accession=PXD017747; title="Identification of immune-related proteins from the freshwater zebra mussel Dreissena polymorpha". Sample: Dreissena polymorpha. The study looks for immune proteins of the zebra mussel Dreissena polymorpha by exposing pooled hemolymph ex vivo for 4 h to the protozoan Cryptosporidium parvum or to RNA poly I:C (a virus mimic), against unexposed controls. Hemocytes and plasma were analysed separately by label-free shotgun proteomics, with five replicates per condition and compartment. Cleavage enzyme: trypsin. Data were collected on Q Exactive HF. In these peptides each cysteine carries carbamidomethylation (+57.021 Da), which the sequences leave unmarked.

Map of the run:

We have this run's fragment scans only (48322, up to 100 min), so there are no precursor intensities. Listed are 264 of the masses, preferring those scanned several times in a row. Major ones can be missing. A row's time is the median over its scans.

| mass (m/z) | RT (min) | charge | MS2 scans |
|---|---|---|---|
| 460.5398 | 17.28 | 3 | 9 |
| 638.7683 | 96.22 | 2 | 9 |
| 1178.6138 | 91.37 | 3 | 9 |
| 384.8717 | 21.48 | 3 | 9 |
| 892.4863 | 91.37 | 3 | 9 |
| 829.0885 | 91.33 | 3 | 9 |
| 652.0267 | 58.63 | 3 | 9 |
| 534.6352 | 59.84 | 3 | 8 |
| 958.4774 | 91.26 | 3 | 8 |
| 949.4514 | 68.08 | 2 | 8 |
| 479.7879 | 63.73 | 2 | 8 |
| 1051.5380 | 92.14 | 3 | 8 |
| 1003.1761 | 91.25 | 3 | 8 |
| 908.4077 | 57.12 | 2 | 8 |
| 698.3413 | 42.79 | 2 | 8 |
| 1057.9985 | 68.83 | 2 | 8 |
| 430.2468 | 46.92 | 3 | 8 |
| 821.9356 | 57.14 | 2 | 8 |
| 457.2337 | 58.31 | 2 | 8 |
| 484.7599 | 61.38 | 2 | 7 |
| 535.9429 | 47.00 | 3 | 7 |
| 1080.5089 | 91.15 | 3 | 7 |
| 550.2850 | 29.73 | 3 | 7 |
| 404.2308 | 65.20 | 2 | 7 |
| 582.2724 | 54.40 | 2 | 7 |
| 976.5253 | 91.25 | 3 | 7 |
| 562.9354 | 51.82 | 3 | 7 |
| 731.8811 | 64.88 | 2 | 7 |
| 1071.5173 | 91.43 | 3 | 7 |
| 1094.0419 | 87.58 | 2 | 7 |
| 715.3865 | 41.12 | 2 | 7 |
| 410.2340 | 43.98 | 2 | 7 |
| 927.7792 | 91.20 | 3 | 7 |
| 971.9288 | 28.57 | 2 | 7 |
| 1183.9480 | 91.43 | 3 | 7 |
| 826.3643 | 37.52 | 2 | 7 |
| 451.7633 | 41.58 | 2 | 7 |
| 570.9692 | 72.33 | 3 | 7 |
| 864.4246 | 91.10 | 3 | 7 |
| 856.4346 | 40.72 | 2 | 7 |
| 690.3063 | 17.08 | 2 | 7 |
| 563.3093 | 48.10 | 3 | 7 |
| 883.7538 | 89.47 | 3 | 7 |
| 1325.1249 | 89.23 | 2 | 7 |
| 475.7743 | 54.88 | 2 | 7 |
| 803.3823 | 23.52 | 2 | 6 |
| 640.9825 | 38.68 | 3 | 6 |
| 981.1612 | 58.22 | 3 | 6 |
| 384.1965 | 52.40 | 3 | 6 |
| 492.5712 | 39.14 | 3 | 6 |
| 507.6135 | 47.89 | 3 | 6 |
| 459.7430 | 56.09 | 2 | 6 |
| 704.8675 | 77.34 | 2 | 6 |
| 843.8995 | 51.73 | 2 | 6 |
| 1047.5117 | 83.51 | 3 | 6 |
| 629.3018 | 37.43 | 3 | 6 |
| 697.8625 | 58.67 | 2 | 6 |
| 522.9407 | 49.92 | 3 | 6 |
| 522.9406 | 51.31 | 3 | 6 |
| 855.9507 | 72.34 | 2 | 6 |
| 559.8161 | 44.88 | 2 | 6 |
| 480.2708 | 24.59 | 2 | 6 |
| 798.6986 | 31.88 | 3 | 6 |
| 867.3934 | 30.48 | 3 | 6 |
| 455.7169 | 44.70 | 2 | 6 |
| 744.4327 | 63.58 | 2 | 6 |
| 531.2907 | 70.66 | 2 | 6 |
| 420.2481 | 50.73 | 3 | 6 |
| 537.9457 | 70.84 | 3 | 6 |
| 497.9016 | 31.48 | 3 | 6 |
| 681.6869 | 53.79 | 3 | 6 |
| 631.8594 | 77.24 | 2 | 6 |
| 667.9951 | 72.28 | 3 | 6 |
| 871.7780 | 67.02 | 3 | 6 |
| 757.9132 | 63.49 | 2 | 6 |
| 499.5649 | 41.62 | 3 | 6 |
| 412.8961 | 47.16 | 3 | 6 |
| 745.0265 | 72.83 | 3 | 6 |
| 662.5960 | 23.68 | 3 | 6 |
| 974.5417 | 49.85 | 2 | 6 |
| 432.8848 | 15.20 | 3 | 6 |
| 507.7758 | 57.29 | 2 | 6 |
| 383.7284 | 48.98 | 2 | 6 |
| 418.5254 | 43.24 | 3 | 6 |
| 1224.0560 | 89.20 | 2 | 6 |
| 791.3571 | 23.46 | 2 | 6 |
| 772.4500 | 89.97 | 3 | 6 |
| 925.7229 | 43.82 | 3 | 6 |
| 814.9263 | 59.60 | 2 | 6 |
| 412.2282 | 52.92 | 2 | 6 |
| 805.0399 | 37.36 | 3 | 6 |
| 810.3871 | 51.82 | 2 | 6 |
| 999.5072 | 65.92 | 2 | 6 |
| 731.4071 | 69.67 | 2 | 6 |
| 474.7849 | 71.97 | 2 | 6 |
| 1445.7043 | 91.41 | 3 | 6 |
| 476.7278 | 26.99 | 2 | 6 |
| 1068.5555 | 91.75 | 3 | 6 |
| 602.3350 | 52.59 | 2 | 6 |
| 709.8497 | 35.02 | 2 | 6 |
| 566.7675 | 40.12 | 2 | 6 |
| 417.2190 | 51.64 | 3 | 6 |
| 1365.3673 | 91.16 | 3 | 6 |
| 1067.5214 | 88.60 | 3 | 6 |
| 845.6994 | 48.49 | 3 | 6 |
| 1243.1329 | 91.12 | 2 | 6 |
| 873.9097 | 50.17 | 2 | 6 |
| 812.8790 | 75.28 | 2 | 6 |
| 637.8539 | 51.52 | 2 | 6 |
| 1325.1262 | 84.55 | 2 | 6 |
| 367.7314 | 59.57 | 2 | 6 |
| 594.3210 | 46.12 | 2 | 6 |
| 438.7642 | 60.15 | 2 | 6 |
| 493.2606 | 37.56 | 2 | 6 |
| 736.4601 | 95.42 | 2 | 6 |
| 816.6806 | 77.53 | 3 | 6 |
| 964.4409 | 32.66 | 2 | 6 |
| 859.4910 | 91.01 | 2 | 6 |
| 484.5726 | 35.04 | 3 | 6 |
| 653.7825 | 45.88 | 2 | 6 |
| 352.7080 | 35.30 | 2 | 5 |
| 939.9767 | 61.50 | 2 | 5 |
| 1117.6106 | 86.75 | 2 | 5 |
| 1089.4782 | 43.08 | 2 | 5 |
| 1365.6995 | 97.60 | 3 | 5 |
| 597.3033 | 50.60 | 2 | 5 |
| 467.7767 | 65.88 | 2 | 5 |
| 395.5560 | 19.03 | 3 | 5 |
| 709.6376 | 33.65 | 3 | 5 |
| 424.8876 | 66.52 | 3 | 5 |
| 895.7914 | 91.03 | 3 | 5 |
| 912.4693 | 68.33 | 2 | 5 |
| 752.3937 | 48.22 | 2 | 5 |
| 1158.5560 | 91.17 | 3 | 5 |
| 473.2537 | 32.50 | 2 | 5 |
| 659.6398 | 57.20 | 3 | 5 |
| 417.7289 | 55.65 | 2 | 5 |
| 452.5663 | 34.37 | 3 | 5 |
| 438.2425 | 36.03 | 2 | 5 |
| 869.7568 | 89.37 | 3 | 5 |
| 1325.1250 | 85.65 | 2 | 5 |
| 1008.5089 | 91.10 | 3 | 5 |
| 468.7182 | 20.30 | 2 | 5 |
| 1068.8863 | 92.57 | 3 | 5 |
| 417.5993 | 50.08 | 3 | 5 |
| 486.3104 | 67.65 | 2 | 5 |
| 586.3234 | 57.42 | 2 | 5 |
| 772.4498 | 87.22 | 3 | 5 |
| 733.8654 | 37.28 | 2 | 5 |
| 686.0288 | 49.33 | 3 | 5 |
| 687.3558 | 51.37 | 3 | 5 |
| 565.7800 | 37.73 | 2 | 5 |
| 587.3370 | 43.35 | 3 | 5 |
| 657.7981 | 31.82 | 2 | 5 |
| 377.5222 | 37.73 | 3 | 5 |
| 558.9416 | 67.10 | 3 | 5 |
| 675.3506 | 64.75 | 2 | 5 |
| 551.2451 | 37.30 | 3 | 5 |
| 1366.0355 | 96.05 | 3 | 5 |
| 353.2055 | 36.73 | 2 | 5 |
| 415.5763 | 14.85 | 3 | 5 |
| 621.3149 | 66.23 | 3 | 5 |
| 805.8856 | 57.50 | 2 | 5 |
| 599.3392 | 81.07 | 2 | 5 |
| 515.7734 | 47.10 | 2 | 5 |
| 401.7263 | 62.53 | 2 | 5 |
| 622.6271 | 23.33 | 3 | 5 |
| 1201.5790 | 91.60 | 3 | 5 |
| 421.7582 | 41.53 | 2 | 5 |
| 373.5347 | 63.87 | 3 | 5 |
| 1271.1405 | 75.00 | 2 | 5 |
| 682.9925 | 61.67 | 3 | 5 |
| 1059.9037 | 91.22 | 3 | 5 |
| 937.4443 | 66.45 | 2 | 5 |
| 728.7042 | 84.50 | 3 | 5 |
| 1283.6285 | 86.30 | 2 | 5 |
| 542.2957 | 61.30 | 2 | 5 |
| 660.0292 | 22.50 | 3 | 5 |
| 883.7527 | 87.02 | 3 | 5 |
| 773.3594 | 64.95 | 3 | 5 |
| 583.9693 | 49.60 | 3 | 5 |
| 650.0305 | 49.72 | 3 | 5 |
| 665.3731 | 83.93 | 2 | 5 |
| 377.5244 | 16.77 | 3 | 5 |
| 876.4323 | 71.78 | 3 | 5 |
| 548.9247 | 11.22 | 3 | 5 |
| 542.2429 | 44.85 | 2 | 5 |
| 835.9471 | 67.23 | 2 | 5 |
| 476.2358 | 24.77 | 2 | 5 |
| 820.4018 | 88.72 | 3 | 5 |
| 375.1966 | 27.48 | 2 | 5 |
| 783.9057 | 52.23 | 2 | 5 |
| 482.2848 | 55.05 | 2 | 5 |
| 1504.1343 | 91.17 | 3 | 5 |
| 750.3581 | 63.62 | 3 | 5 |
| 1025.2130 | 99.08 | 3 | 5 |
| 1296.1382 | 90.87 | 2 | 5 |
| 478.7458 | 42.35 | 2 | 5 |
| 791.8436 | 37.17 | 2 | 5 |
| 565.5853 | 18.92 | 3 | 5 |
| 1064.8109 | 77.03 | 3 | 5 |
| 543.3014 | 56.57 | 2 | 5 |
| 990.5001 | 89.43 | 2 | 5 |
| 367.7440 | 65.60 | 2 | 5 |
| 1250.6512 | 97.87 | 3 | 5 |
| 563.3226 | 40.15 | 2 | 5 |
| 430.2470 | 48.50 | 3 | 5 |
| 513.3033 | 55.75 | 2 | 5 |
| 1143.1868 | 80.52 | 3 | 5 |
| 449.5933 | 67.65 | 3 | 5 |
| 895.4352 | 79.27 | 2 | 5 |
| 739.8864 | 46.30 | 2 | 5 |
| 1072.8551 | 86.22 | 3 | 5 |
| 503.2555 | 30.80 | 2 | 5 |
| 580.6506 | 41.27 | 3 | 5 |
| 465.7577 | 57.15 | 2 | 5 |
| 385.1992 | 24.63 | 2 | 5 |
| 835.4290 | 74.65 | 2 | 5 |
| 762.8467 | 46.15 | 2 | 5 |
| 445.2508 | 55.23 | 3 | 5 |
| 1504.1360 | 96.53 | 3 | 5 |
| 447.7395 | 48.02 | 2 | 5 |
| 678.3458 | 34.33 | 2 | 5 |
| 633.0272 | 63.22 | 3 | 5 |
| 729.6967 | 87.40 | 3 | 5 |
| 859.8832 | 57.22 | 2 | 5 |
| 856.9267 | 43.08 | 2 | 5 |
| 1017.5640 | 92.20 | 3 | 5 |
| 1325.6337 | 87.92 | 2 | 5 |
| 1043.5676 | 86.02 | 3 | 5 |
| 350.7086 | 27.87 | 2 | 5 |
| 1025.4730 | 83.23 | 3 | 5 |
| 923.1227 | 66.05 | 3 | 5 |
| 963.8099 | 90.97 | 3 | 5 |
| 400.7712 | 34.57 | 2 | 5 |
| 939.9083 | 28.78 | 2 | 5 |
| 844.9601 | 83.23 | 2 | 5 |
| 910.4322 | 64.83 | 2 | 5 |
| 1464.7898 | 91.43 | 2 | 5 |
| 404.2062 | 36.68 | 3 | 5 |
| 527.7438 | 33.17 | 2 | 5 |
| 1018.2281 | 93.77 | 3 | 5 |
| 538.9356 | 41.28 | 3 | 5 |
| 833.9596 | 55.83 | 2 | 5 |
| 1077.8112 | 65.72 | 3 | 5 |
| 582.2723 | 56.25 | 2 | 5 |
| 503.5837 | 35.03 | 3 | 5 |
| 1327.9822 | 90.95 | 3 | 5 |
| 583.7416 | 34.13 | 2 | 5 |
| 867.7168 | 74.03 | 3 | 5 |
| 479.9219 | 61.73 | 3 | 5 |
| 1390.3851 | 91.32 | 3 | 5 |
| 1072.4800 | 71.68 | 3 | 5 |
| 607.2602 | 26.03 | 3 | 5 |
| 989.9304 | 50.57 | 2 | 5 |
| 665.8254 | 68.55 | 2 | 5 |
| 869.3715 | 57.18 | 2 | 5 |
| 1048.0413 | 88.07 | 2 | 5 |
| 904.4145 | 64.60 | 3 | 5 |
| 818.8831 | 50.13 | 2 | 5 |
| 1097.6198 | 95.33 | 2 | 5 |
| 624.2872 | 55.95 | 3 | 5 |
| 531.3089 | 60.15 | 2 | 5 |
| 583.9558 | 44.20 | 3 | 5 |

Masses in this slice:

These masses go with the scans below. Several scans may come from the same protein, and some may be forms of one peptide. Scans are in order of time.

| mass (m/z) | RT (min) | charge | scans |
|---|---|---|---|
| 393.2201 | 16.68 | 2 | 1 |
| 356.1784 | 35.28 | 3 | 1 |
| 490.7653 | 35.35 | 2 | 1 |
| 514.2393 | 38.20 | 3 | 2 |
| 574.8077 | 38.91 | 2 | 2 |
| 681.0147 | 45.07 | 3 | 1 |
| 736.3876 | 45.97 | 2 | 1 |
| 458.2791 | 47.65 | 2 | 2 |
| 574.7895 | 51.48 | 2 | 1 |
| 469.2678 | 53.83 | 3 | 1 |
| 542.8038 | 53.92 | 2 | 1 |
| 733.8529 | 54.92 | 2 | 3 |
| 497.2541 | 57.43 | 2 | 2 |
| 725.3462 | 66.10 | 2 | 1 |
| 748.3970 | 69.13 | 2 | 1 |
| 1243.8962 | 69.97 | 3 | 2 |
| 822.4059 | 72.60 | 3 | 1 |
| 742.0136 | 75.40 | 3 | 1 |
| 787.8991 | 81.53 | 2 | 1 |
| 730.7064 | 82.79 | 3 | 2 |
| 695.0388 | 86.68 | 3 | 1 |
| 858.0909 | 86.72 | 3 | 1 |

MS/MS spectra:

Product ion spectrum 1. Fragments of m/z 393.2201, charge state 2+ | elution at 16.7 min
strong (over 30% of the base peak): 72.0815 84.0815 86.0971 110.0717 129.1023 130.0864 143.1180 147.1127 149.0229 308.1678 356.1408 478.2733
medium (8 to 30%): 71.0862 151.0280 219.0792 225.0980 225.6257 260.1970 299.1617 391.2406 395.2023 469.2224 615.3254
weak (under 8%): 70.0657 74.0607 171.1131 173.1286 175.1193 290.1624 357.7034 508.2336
Peak labels:
72.0815,Imm-V
84.0815,Imm-K-NH3
86.0971,Imm-L/I
110.0717,Imm-H
129.1023,y1-H2O+
130.0864,y1-NH3+
143.1180,a2+
147.1127,y1+
171.1131,b2+
219.0792,internal SM
225.0980,internal HS
260.1970,y2+
290.1624,b3-H2O+
299.1617,y5-H2O++
308.1678,b3+
356.1408,internal HSM
357.7034,y6++
391.2406,y3+
395.2023,b4+
469.2224,internal HSML
478.2733,y4+
508.2336,b5-H2O+
615.3254,y5+
Possible identities:
#1 AVHSMLK | 0.99
From: transketolase (DPMN_120763, A0A9D4JSG3)

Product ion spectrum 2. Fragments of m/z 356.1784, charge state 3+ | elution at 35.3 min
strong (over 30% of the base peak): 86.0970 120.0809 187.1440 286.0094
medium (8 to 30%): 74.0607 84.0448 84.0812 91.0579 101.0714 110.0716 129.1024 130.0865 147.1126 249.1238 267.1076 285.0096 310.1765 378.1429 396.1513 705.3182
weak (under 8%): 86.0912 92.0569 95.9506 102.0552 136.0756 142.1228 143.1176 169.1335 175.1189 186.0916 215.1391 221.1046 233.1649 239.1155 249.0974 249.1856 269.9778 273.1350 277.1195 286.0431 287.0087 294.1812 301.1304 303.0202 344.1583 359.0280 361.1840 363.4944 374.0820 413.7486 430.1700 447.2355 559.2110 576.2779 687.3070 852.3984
Peak labels:
74.0607,y1++
84.0448,Imm-E-H2O
84.0812,Imm-K-NH3
86.0970,Imm-L/I
102.0552,Imm-E
110.0716,Imm-H
120.0809,Imm-F
129.1024,y1-H2O+
130.0865,y1-NH3+
136.0756,Imm-Y
147.1126,y1+
187.1440,a2+
215.1391,b2+
239.1155,internal EH-CO
249.0974,internal EH-H2O
249.1238,internal FE-CO
267.1076,internal EH
273.1350,internal HY-CO
277.1195,internal FE
301.1304,internal HY
310.1765,y2+
344.1583,y5-H2O++
378.1429,internal EEH-H2O
396.1513,internal EEH
430.1700,internal EHY
447.2355,y3+
559.2110,internal EEHY
576.2779,y4+
687.3070,y5-H2O+
705.3182,y5+
Possible identities:
#1 TLFEEHYK | 0.99
From: Glutathione S-transferase (DPMN_004069, A0A9D4RVK1)

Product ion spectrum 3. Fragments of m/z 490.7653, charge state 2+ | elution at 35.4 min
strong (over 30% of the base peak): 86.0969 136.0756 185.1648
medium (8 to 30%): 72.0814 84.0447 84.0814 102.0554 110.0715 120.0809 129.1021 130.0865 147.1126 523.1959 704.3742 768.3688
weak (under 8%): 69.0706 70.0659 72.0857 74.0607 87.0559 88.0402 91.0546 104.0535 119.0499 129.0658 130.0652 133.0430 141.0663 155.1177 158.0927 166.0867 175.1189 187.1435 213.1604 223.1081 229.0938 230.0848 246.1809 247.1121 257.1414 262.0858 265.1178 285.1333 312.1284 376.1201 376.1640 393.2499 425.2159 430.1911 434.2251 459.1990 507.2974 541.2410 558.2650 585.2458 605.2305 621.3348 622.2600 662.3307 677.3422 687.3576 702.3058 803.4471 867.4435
Peak labels:
72.0814,Imm-V
84.0814,Imm-K-NH3
86.0969,Imm-L/I
87.0559,Imm-N
104.0535,Imm-M
120.0809,Imm-F
129.1021,y1-H2O+
130.0865,y1-NH3+
147.1126,y1+
185.1648,a2+
213.1604,b2+
229.0938,internal NN
246.1809,y2+
247.1121,internal VM(+15.99)
262.0858,internal M(+15.99)N
376.1640,internal NNF
393.2499,y3+
434.2251,y7++
507.2974,y4+
523.1959,internal M(+15.99)NNF
621.3348,y5+
704.3742,y6-CH4SO+
768.3688,y6+
803.4471,y7-CH4SO+
867.4435,y7+
Possible identities:
#1 IVM(+15.99)NNFVK | 0.99
From: NTR domain-containing protein (DPMN_189344, A0A9D4DT03)

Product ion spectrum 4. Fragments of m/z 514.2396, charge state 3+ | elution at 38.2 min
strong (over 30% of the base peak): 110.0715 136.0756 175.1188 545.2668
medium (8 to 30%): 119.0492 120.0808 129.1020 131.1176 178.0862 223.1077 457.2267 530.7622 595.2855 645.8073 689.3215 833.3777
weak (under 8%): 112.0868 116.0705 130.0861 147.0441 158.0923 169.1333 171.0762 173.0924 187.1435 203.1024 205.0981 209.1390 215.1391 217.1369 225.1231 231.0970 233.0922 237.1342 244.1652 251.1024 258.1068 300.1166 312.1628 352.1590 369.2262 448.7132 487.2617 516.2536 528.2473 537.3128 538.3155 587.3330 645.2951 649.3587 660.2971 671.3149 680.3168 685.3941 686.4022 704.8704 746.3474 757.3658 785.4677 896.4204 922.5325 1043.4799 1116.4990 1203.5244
Peak labels:
112.0868,Imm-R-NH3
120.0808,Imm-F
136.0756,Imm-Y
158.0923,y1-NH3+
175.1188,y1+
203.1024,internal TE-CO
223.1077,a2+
231.0970,internal TE
233.0922,b2-H2O+
251.1024,b2+
448.7132,y8-NH3++
457.2267,y8++
516.2536,internal FPRD
530.7622,y9++
545.2668,y5+
595.2855,y10++
645.8073,y11++
660.2971,y6+
680.3168,y12-H2O++
689.3215,y12++
896.4204,y8-NH3+
1043.4799,y9-NH3+
Possible identities:
#1 YSTEFPRDPASDR | 0.99
From: transketolase (DPMN_120763, A0A9D4JSG3)

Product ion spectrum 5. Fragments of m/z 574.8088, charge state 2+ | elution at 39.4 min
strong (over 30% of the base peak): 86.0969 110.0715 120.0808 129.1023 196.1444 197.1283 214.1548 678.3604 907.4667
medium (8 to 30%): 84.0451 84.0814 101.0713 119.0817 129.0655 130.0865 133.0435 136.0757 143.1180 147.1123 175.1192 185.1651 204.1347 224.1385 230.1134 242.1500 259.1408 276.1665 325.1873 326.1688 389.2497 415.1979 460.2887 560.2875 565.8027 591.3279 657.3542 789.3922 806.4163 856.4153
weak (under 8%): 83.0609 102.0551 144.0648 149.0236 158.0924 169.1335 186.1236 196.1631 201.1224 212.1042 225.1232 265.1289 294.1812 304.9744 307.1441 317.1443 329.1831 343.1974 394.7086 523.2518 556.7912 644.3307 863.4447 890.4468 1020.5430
Peak labels:
84.0451,Imm-Q-NH3
86.0969,Imm-L/I
101.0713,a1+
158.0924,y1-NH3+
175.1192,y1+
212.1042,internal TQ-H2O
214.1548,a2+
224.1385,b2-H2O+
225.1232,b2-NH3+
230.1134,internal TQ
242.1500,b2+
259.1408,y2-NH3+
276.1665,y2+
317.1443,internal TQS
325.1873,b3-H2O+
326.1688,b3-NH3+
343.1974,b3+
389.2497,y3+
394.7086,y7-H2O++
460.2887,y4+
565.8027,parent-H2O++
591.3279,y5+
678.3604,y6+
789.3922,y7-NH3+
806.4163,y7+
856.4153,b8-NH3+
890.4468,y8-NH3+
907.4667,y8+
1020.5430,y9+
Possible identities:
#1 QITQSMAITR | 0.99
From: Glutathione S-transferase (DPMN_004069, A0A9D4RVK1)

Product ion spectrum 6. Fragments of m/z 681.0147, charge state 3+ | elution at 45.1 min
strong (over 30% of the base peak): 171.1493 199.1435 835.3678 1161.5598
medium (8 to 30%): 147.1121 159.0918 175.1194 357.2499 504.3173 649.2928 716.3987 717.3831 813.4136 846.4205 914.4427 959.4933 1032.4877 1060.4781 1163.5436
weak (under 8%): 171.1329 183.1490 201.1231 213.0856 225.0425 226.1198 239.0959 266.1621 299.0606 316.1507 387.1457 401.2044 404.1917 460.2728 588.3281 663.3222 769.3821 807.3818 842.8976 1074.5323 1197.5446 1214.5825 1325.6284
Peak labels:
147.1121,y1+
159.0918,Imm-W
316.1507,b5-H2O++
357.2499,y3+
504.3173,y4+
588.3281,internal PQHKP
649.2928,b5+
663.3222,b10++
716.3987,y6+
807.3818,a6+
835.3678,b6+
842.8976,b13++
1032.4877,a8+
1060.4781,b8+
1197.5446,b9+
1325.6284,b10+
Possible identities:
#1 FSREEWPQHKPDFPLK | 0.99
From: Glutathione S-transferase (DPMN_004069, A0A9D4RVK1)

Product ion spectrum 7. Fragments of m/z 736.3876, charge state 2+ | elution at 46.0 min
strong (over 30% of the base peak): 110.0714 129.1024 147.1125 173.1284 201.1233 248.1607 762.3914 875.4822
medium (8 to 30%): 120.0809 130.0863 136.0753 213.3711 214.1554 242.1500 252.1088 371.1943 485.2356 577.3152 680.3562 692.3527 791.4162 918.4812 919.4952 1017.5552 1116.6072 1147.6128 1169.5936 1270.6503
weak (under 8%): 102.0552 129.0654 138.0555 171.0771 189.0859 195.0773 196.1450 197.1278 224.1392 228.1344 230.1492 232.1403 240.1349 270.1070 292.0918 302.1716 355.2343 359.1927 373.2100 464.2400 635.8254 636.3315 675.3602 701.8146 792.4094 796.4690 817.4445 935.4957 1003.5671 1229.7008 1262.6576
Peak labels:
129.1024,y1-H2O+
130.0863,y1-NH3+
136.0753,Imm-Y
147.1125,y1+
173.1284,a2+
201.1233,b2+
302.1716,b3+
635.8254,y11++
636.3315,y11++ isotope
680.3562,b6+
692.3527,y6+
762.3914,b7-NH3+
791.4162,y7+
919.4952,y8+
1169.5936,y10+
1270.6503,y11+
Possible identities:
#1 SLTYSKVCQSAVK isolated at M+1 | 0.98
From: Uncharacterized protein (DPMN_010626, A0A9D4N2H8)

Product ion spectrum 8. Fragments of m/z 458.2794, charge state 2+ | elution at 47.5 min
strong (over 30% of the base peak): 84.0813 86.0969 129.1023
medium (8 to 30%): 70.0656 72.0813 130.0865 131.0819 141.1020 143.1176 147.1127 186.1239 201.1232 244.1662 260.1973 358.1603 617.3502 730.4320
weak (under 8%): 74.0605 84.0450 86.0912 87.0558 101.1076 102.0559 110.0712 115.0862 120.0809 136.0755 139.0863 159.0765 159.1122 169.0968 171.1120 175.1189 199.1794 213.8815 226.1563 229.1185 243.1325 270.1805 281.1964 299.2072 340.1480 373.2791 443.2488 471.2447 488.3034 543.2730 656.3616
Peak labels:
84.0813,Imm-K-NH3
86.0969,Imm-L/I
101.1076,a1+
129.1023,y1-H2O+
130.0865,y1-NH3+
147.1127,y1+
260.1973,y2+
373.2791,y3+
488.3034,y4+
543.2730,b5+
656.3616,b6+
Possible identities:
#1 KDIADLLK | 0.45
#2 KDIADLIK | 0.45
From: CCHC-type domain-containing protein (DPMN_168350, A0A9D4F5F0)

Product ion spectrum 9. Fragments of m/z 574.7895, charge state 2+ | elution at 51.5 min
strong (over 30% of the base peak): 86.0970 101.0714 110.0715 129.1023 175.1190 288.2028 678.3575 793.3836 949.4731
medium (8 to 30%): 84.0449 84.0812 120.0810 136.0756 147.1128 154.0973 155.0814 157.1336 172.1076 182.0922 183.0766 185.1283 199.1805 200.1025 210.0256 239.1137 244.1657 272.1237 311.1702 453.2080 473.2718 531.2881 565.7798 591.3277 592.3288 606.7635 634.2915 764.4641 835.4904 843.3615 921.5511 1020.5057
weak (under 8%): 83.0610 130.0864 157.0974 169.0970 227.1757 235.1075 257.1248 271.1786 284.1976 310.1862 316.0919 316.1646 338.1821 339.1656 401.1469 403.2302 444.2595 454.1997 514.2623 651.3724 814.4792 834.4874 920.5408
Peak labels:
84.0449,Imm-Q-NH3
86.0970,Imm-L/I
101.0714,a1+
120.0810,Imm-F
129.1023,internal GV-CO
157.0974,internal GV
172.1076,a2+
175.1190,y1+
182.0922,b2-H2O+
183.0766,b2-NH3+
200.1025,b2+
239.1137,b3-H2O+
257.1248,b3+
271.1786,y2-NH3+
272.1237,internal GVD
288.2028,y2+
338.1821,b4-H2O+
339.1656,b4-NH3+
403.2302,y3+
453.2080,b5-H2O+
514.2623,y4-NH3+
531.2881,y4+
565.7798,parent-H2O++
678.3575,y5+
793.3836,y6+
843.3615,b8-H2O+
949.4731,y8+
1020.5057,y9+
Possible identities:
#1 QAGVDFQDIR | 0.99
From: Glutathione S-transferase (DPMN_004069, A0A9D4RVK1)

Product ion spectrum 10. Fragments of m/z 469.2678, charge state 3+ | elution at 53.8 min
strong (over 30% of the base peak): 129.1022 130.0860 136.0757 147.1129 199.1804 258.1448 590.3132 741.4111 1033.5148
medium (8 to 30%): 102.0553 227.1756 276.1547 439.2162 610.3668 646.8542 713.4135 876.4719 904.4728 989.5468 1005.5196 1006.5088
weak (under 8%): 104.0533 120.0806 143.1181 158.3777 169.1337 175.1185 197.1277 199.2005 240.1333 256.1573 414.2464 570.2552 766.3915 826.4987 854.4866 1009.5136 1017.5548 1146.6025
Peak labels:
102.0553,Imm-E
104.0533,Imm-M
129.1022,y1-H2O+
130.0860,y1-NH3+
136.0757,Imm-Y
147.1129,y1+
169.1337,internal PV-CO
197.1277,internal PV
199.1804,a2+
227.1756,b2+
258.1448,y2-H2O+
276.1547,y2+
414.2464,internal GLSR
439.2162,y3+
570.2552,y4+
590.3132,y10++
646.8542,y11++
904.4728,y7-H2O+
1009.5136,y8+
Possible identities:
#1 LLGLSRPVMYEK | 0.99
From: C-type lectin domain-containing protein (DPMN_100964, A0A9D4LK73)

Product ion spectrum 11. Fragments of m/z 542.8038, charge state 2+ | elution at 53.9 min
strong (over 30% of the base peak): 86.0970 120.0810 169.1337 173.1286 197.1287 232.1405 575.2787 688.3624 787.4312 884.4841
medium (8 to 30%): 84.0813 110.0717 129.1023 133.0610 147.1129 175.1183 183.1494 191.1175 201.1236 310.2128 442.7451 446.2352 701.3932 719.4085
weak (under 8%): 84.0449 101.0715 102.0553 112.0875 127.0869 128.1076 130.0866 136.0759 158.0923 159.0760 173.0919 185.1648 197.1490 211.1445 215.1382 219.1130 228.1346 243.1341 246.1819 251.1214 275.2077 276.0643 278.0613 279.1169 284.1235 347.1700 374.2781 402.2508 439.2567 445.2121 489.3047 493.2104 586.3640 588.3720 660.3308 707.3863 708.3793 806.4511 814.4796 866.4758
Peak labels:
84.0449,Imm-E-H2O
86.0970,Imm-L/I
102.0553,Imm-E
112.0875,Imm-R-NH3
158.0923,y1-NH3+
169.1337,internal VP-CO
173.1286,a2+
175.1183,y1+
197.1287,internal VP
201.1236,b2+
215.1382,internal LE-CO
232.1405,y2+
243.1341,internal LE
310.2128,internal PVL
347.1700,y3+
439.2567,internal PVLE
442.7451,y8++
446.2352,y4+
575.2787,y5+
688.3624,y6+
787.4312,y7+
866.4758,y8-H2O+
884.4841,y8+
Possible identities:
#1 TVPVLEVDGR | 0.99
From: Glutathione S-transferase (DPMN_004069, A0A9D4RVK1)

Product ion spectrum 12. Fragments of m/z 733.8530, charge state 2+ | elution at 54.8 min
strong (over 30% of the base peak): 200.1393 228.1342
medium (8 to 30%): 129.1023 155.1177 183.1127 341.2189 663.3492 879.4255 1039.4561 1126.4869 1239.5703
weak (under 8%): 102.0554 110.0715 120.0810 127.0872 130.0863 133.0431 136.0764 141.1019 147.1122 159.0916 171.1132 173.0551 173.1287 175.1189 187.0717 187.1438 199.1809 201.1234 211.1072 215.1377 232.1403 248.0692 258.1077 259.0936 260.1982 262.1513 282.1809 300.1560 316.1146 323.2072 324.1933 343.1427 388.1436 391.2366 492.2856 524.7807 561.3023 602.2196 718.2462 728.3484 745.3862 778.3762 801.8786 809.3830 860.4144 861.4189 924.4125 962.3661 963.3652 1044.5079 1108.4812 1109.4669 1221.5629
Peak labels:
102.0554,Imm-E
171.1132,b2+
175.1189,y1+
232.1403,y2+
300.1560,b3+
561.3023,y5+
745.3862,y7-CH4SO+
809.3830,y7+
860.4144,y8-CH4SO+
861.4189,y8-CH4SO+ isotope
924.4125,y8+
Possible identities:
#1 LGEELDTM(+15.99)TLDGR isolated at M+1 | 0.60
From: Cytosolic fatty-acid binding proteins domain-containing protein (DPMN_011595, A0A9D4N6F4), if the peptide is right

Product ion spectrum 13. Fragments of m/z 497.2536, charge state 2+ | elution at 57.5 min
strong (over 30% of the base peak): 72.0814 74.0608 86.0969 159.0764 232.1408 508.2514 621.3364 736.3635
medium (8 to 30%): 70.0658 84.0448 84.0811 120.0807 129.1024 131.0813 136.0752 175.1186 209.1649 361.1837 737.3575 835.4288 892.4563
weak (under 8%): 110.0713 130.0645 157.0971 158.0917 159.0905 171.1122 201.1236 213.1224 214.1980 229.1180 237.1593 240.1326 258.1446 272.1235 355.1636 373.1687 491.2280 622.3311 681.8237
Peak labels:
72.0814,Imm-V
74.0608,a1+
84.0448,Imm-E-H2O
86.0969,Imm-L/I
120.0807,Imm-F
129.1024,internal GV-CO
131.0813,a2+
157.0971,internal GV
158.0917,y1-NH3+
159.0764,b2+
175.1186,y1+
201.1236,internal DL-CO
229.1180,internal DL
232.1408,y2+
240.1326,b3-H2O+
258.1446,b3+
272.1235,internal GVD
355.1636,b4-H2O+
361.1837,y3+
373.1687,b4+
491.2280,y4-NH3+
508.2514,y4+
621.3364,y5+
736.3635,y6+
835.4288,y7+
892.4563,y8+
Possible identities:
#1 TGVDLFEGR | 0.99
From: Glutathione S-transferase (DPMN_004069, A0A9D4RVK1)

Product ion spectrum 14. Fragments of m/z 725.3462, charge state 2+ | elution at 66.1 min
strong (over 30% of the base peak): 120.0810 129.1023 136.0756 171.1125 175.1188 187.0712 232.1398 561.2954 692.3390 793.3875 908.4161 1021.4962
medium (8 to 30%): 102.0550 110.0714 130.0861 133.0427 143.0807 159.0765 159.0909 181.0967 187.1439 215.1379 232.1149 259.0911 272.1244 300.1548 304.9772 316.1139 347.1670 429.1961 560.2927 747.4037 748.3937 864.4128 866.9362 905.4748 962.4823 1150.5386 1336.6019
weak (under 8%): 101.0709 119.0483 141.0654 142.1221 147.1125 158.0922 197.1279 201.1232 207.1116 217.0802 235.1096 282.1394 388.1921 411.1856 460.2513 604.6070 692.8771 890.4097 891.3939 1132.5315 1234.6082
Peak labels:
102.0550,Imm-E
158.0922,y1-NH3+
159.0765,internal GE-CO
171.1125,b2+
175.1188,y1+
187.0712,internal GE
187.1439,internal TL-CO
197.1279,internal TL-H2O
215.1379,internal TL
217.0802,internal DT
232.1398,y2+
259.0911,internal EE
300.1548,b3+
316.1139,internal GEE
347.1670,y3+
388.1921,y7-H2O++
411.1856,b4-H2O+
429.1961,b4+
460.2513,y4+
561.2954,y5+
692.3390,y6+
793.3875,y7+
890.4097,y8-H2O+
891.3939,y8-NH3+
908.4161,y8+
1021.4962,y9+
1132.5315,y10-H2O+
1150.5386,y10+
1336.6019,y12+
Possible identities:
#1 LGEELDTMTLDGR | 0.99
From: Cytosolic fatty-acid binding proteins domain-containing protein (DPMN_011595, A0A9D4N6F4)

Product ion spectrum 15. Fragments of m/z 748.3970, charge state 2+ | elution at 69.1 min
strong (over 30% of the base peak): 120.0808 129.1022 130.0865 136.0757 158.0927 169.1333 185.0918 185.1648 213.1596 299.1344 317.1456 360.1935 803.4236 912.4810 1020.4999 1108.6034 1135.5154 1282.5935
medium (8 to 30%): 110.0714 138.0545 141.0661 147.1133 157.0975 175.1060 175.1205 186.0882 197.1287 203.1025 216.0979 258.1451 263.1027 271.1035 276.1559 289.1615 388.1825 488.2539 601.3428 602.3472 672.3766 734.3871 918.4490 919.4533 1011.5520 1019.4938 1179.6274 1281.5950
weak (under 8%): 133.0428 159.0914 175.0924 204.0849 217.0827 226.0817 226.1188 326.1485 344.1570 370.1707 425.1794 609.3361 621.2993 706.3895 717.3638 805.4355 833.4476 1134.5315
Peak labels:
120.0808,Imm-F
129.1022,y1-H2O+
130.0865,y1-NH3+
136.0757,Imm-Y
147.1133,y1+
175.1060,a2+
185.0918,b2-H2O+
203.1025,b2+
258.1451,y2-H2O+
276.1559,y2+
299.1344,b3-H2O+
317.1456,b3+
360.1935,internal PVY
370.1707,b4-H2O+
388.1825,b4+
425.1794,internal YFN
602.3472,y5+
621.2993,internal PVYFN
734.3871,internal PVYFNL
912.4810,y7+
1011.5520,y8+
1108.6034,y9+
Possible identities:
#1 TTNAPVYFNLVEK | 0.99
From: Glutathione S-transferase (DPMN_004069, A0A9D4RVK1)
Likely interfering peptide: VIFDTDMALQANR [z=2] - y1+ 175.1205, b2+ 213.1596, y2+ 289.1615, y4+ 488.2539, y5+ 601.3428, y6+ 672.3766, y7+ 803.4236, y8+ 918.4490, y9+ 1019.4938, y11+ 1281.5950

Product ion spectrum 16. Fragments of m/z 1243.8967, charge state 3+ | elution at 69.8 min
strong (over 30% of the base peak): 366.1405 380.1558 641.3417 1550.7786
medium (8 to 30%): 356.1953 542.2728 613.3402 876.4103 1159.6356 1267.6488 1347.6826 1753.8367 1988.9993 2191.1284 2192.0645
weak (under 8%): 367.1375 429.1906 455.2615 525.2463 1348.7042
Peak labels: nothing assigned
Possible identities: no confident match

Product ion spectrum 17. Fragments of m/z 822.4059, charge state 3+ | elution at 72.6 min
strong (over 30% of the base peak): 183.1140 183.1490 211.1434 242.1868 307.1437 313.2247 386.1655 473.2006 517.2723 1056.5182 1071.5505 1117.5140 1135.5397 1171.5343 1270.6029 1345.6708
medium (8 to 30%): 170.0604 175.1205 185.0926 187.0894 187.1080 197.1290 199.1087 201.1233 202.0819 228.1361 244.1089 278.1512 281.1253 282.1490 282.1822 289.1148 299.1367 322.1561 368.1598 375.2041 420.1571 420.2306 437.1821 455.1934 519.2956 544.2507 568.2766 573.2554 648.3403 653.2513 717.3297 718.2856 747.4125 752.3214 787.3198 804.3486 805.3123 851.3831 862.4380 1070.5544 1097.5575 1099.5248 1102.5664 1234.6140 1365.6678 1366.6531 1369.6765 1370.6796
Peak labels:
242.1868,b2+
307.1437,y2+
313.2247,b3+
420.2306,y3+
519.2956,y4+
648.3403,y5+
747.4125,y6+
862.4380,y7+
1056.5182,y9+
1071.5505,b19-NH3++
1171.5343,y10+
1270.6029,y11+
1369.6765,y12+
1370.6796,y12+ isotope
Possible identities:
#1 LKAFGWETYVVDGHDVEVLCK | 0.90
From: transketolase (DPMN_120763, A0A9D4JSG3)

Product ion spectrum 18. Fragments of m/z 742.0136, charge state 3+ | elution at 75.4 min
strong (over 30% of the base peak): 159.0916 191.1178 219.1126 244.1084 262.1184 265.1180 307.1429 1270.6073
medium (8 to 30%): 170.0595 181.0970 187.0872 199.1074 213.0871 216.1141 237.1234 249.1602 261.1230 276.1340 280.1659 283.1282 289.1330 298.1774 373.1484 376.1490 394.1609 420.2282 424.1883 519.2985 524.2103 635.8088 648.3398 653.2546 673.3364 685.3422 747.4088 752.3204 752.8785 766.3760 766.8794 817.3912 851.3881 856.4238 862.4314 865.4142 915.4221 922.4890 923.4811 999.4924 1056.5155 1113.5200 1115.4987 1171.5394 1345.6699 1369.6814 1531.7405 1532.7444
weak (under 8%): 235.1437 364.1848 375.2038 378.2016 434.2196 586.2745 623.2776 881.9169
Relative to scan 17, the neutral mass is about 241.18 Da lighter. The peaks in common include scan 17's y4+, y5+, y6+, y7+, y9+, y10+, y11+ and y12+.
Peak labels:
159.0916,Imm-W
191.1178,a2+
216.1141,internal GW-CO
219.1126,b2+
237.1234,internal TY-CO
244.1084,internal GW
265.1180,internal TY
276.1340,b3+
289.1330,y2-H2O+
307.1429,y2+
364.1848,internal TYV
373.1484,internal GWE
376.1490,internal ETY-H2O
394.1609,internal ETY
420.2282,y3+
519.2985,y4+
586.2745,y10++
635.8088,y11++
648.3398,y5+
685.3422,y12++
747.4088,y6+
766.8794,y13++
817.3912,y14++
862.4314,y7+
881.9169,y15++
999.4924,y8+
1056.5155,y9+
1171.5394,y10+
1270.6073,y11+
1369.6814,y12+
1532.7444,y13+
Possible identities:
#1 AFGWETYVVDGHDVEVLCK | 0.90
From: transketolase (DPMN_120763, A0A9D4JSG3)
Likely interfering peptide: FNINKPAHPYYWPTVIYT [z=3] - b2+ 262.1184, y2+ 283.1282, b3+ 375.2038, b8+ 922.4890, b11+ 1345.6699, b12+ 1531.7405

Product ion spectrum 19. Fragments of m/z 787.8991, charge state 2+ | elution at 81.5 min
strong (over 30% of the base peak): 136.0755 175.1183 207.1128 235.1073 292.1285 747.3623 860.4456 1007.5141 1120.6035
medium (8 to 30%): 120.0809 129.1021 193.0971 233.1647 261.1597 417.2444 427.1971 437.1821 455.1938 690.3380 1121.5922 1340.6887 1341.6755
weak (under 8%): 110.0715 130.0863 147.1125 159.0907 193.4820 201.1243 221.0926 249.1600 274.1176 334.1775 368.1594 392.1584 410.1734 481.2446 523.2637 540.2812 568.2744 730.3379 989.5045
Peak labels:
120.0809,Imm-F
136.0755,Imm-Y
175.1183,y1+
193.0971,internal GY-CO
207.1128,a2+
221.0926,internal GY
233.1647,internal IF-CO
235.1073,b2+
261.1597,internal IF
274.1176,b3-H2O+
292.1285,b3+
334.1775,internal GYI
368.1594,internal FGY
417.2444,y3+
427.1971,a4+
437.1821,b4-H2O+
455.1938,b4+
481.2446,internal FGYI
540.2812,a5+
568.2744,b5+
690.3380,y6+
730.3379,y7-NH3+
747.3623,y7+
860.4456,y8+
989.5045,y9-H2O+
1007.5141,y9+
1120.6035,y10+
1340.6887,y12+
Possible identities:
#1 SFGYIFLGGTDLER | 0.99
From: C-type lectin domain-containing protein (DPMN_100964, A0A9D4LK73)

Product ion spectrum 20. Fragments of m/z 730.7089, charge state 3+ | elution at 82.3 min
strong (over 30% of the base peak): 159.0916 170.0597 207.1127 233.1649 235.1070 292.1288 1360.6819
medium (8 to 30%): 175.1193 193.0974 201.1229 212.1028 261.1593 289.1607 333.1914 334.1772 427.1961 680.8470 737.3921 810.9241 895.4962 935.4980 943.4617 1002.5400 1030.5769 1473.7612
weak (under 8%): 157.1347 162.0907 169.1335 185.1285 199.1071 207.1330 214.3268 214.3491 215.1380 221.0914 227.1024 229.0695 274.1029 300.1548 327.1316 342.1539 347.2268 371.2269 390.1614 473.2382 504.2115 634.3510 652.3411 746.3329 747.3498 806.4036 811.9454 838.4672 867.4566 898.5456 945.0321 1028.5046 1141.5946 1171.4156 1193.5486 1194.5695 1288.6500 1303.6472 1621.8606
Peak labels:
159.0916,Imm-W
193.0974,internal GY-CO
207.1127,a2+
221.0914,internal GY
233.1649,internal IF-CO
235.1070,b2+
261.1593,internal IF
274.1029,internal GTD
292.1288,b3+
300.1548,internal EGL
333.1914,y2+
334.1772,internal GYI
652.3411,y11++
680.8470,y12++
737.3921,y13++
810.9241,y14++
867.4566,y15++
1030.5769,y8+
1303.6472,y11+
1360.6819,y12+
1473.7612,y13+
Possible identities:
#1 SFGYIFLGGTDLEREGLWK isolated at M+2 | 0.99
From: C-type lectin domain-containing protein (DPMN_100964, A0A9D4LK73)

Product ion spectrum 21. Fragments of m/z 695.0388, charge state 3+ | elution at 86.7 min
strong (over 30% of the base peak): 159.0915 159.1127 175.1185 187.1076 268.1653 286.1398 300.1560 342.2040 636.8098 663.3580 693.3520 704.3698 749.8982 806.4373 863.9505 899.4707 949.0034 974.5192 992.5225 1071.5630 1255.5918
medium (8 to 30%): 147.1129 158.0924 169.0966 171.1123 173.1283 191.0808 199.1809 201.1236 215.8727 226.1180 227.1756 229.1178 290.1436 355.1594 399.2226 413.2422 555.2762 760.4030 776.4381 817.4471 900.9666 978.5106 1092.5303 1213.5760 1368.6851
Peak labels:
158.0924,y1-NH3+
159.1127,a2+
169.0966,b2-H2O+
171.1123,internal VA
175.1185,y1+
187.1076,b2+
199.1809,internal LL-CO
201.1236,internal DL-CO
227.1756,internal LL
229.1178,internal DL
268.1653,b3-H2O+
286.1398,internal VAD
290.1436,y2+
300.1560,internal ADL
342.2040,internal DLL
399.2226,internal VADL
413.2422,internal ADLL
555.2762,y9++
636.8098,y10++
693.3520,y11++
749.8982,y12++
760.4030,y6-NH3+
806.4373,y13++
863.9505,y14++
899.4707,y15++
949.0034,y16++
992.5225,y17++
1071.5630,b10-NH3+
1092.5303,y9-NH3+
1255.5918,y10-NH3+
1368.6851,y11-NH3+
Possible identities:
#1 VSVADLLIYNSMFAIRDR | 0.99
From: Glutathione S-transferase (DPMN_004069, A0A9D4RVK1)

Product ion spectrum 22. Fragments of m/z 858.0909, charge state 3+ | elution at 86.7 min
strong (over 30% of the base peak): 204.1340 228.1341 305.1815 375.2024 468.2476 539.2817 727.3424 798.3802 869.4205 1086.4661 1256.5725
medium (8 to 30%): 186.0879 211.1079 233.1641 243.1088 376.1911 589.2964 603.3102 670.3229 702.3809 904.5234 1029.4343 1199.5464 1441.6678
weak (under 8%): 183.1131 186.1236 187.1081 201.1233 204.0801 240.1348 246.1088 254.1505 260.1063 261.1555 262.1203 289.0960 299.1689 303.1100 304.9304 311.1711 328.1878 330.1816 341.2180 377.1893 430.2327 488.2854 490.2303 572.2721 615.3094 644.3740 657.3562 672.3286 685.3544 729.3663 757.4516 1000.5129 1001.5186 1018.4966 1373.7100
Peak labels:
183.1131,internal SL-H2O
186.0879,internal GQ
186.1236,y2-H2O+
187.1081,y2-NH3+
201.1233,internal SL
204.1340,y2+
211.1079,b2-NH3+
228.1341,b2+
243.1088,internal GQG
246.1088,internal TGS
260.1063,internal AGM
262.1203,internal NF
289.0960,internal GCA
299.1689,internal LGQ
303.1100,internal CAA
305.1815,y3+
328.1878,internal IDV
375.2024,b3+
468.2476,y4+
488.2854,b4+
490.2303,internal NFID
539.2817,y5+
603.3102,b5+
670.3229,y6+
685.3544,b6-NH3+
702.3809,b6+
727.3424,y7+
798.3802,y8+
869.4205,y9+
1000.5129,b10-H2O+
1001.5186,b10-H2O+ isotope
1086.4661,y11+
1199.5464,y12+
1256.5725,y13+
1373.7100,b14+
Possible identities:
#1 LNFIDVATGSLGQGLGCAAGMAYTGK | 0.99
From: transketolase (DPMN_120763, A0A9D4JSG3)

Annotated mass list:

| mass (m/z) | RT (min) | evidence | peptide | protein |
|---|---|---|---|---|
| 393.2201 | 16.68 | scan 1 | AVHSMLK | transketolase (A0A9D4JSG3) |
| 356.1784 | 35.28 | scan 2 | TLFEEHYK | Glutathione S-transferase (A0A9D4RVK1) |
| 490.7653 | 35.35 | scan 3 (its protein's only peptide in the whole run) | IVM(+15.99)NNFVK | NTR domain-containing protein (A0A9D4DT03) (rests on one peptide) |
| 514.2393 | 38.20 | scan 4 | YSTEFPRDPASDR | transketolase (A0A9D4JSG3) |
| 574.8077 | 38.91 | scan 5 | QITQSMAITR | Glutathione S-transferase (A0A9D4RVK1) |
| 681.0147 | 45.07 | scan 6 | FSREEWPQHKPDFPLK | Glutathione S-transferase (A0A9D4RVK1) |
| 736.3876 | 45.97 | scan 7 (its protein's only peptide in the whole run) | SLTYSKVCQSAVK isolated at M+1 | Uncharacterized protein (A0A9D4N2H8) (rests on one peptide) |
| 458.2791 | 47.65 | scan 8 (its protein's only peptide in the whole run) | KDIADLLK (I or L uncertain) | CCHC-type domain-containing protein (A0A9D4F5F0) (rests on one peptide) |
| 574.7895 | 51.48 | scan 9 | QAGVDFQDIR | Glutathione S-transferase (A0A9D4RVK1) |
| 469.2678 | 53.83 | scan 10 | LLGLSRPVMYEK | C-type lectin domain-containing protein (A0A9D4LK73) |
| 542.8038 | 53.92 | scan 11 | TVPVLEVDGR | Glutathione S-transferase (A0A9D4RVK1) |
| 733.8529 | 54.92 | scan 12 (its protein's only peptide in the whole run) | LGEELDTM(+15.99)TLDGR isolated at M+1 (uncertain) | Cytosolic fatty-acid binding proteins domain-containing protein (A0A9D4N6F4), if the peptide is right (rests on one peptide) |
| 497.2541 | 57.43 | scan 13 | TGVDLFEGR | Glutathione S-transferase (A0A9D4RVK1) |
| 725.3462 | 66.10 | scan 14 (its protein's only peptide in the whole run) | LGEELDTMTLDGR | Cytosolic fatty-acid binding proteins domain-containing protein (A0A9D4N6F4) (rests on one peptide) |
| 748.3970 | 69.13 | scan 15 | TTNAPVYFNLVEK | Glutathione S-transferase (A0A9D4RVK1) |
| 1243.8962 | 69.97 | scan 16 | unlabelled | - |
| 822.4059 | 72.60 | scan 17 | LKAFGWETYVVDGHDVEVLCK | transketolase (A0A9D4JSG3) |
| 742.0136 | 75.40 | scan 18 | AFGWETYVVDGHDVEVLCK | transketolase (A0A9D4JSG3) |
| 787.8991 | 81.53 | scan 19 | SFGYIFLGGTDLER | C-type lectin domain-containing protein (A0A9D4LK73) |
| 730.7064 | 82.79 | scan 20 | SFGYIFLGGTDLEREGLWK isolated at M+2 | C-type lectin domain-containing protein (A0A9D4LK73) |
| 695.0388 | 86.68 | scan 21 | VSVADLLIYNSMFAIRDR | Glutathione S-transferase (A0A9D4RVK1) |
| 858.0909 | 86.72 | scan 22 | LNFIDVATGSLGQGLGCAAGMAYTGK | transketolase (A0A9D4JSG3) |

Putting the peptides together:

- Scans 1, 4, 17, 18 and 22: 5 peptides of transketolase (DPMN_120763, A0A9D4JSG3). These scans cover residues 58-70, 115-140, 206-226 and 619-625 of its 625 residues.
- Scans 2, 5, 6, 9, 11, 13, 15 and 21: 8 peptides of Glutathione S-transferase (DPMN_004069, A0A9D4RVK1). These scans cover residues 24-69, 124-136, 153-170 and 174-190 of its 210 residues.
- Scans 10, 19 and 20: 3 peptides of C-type lectin domain-containing protein (DPMN_100964, A0A9D4LK73). These scans cover residues 67-78 and 119-137 of its 198 residues.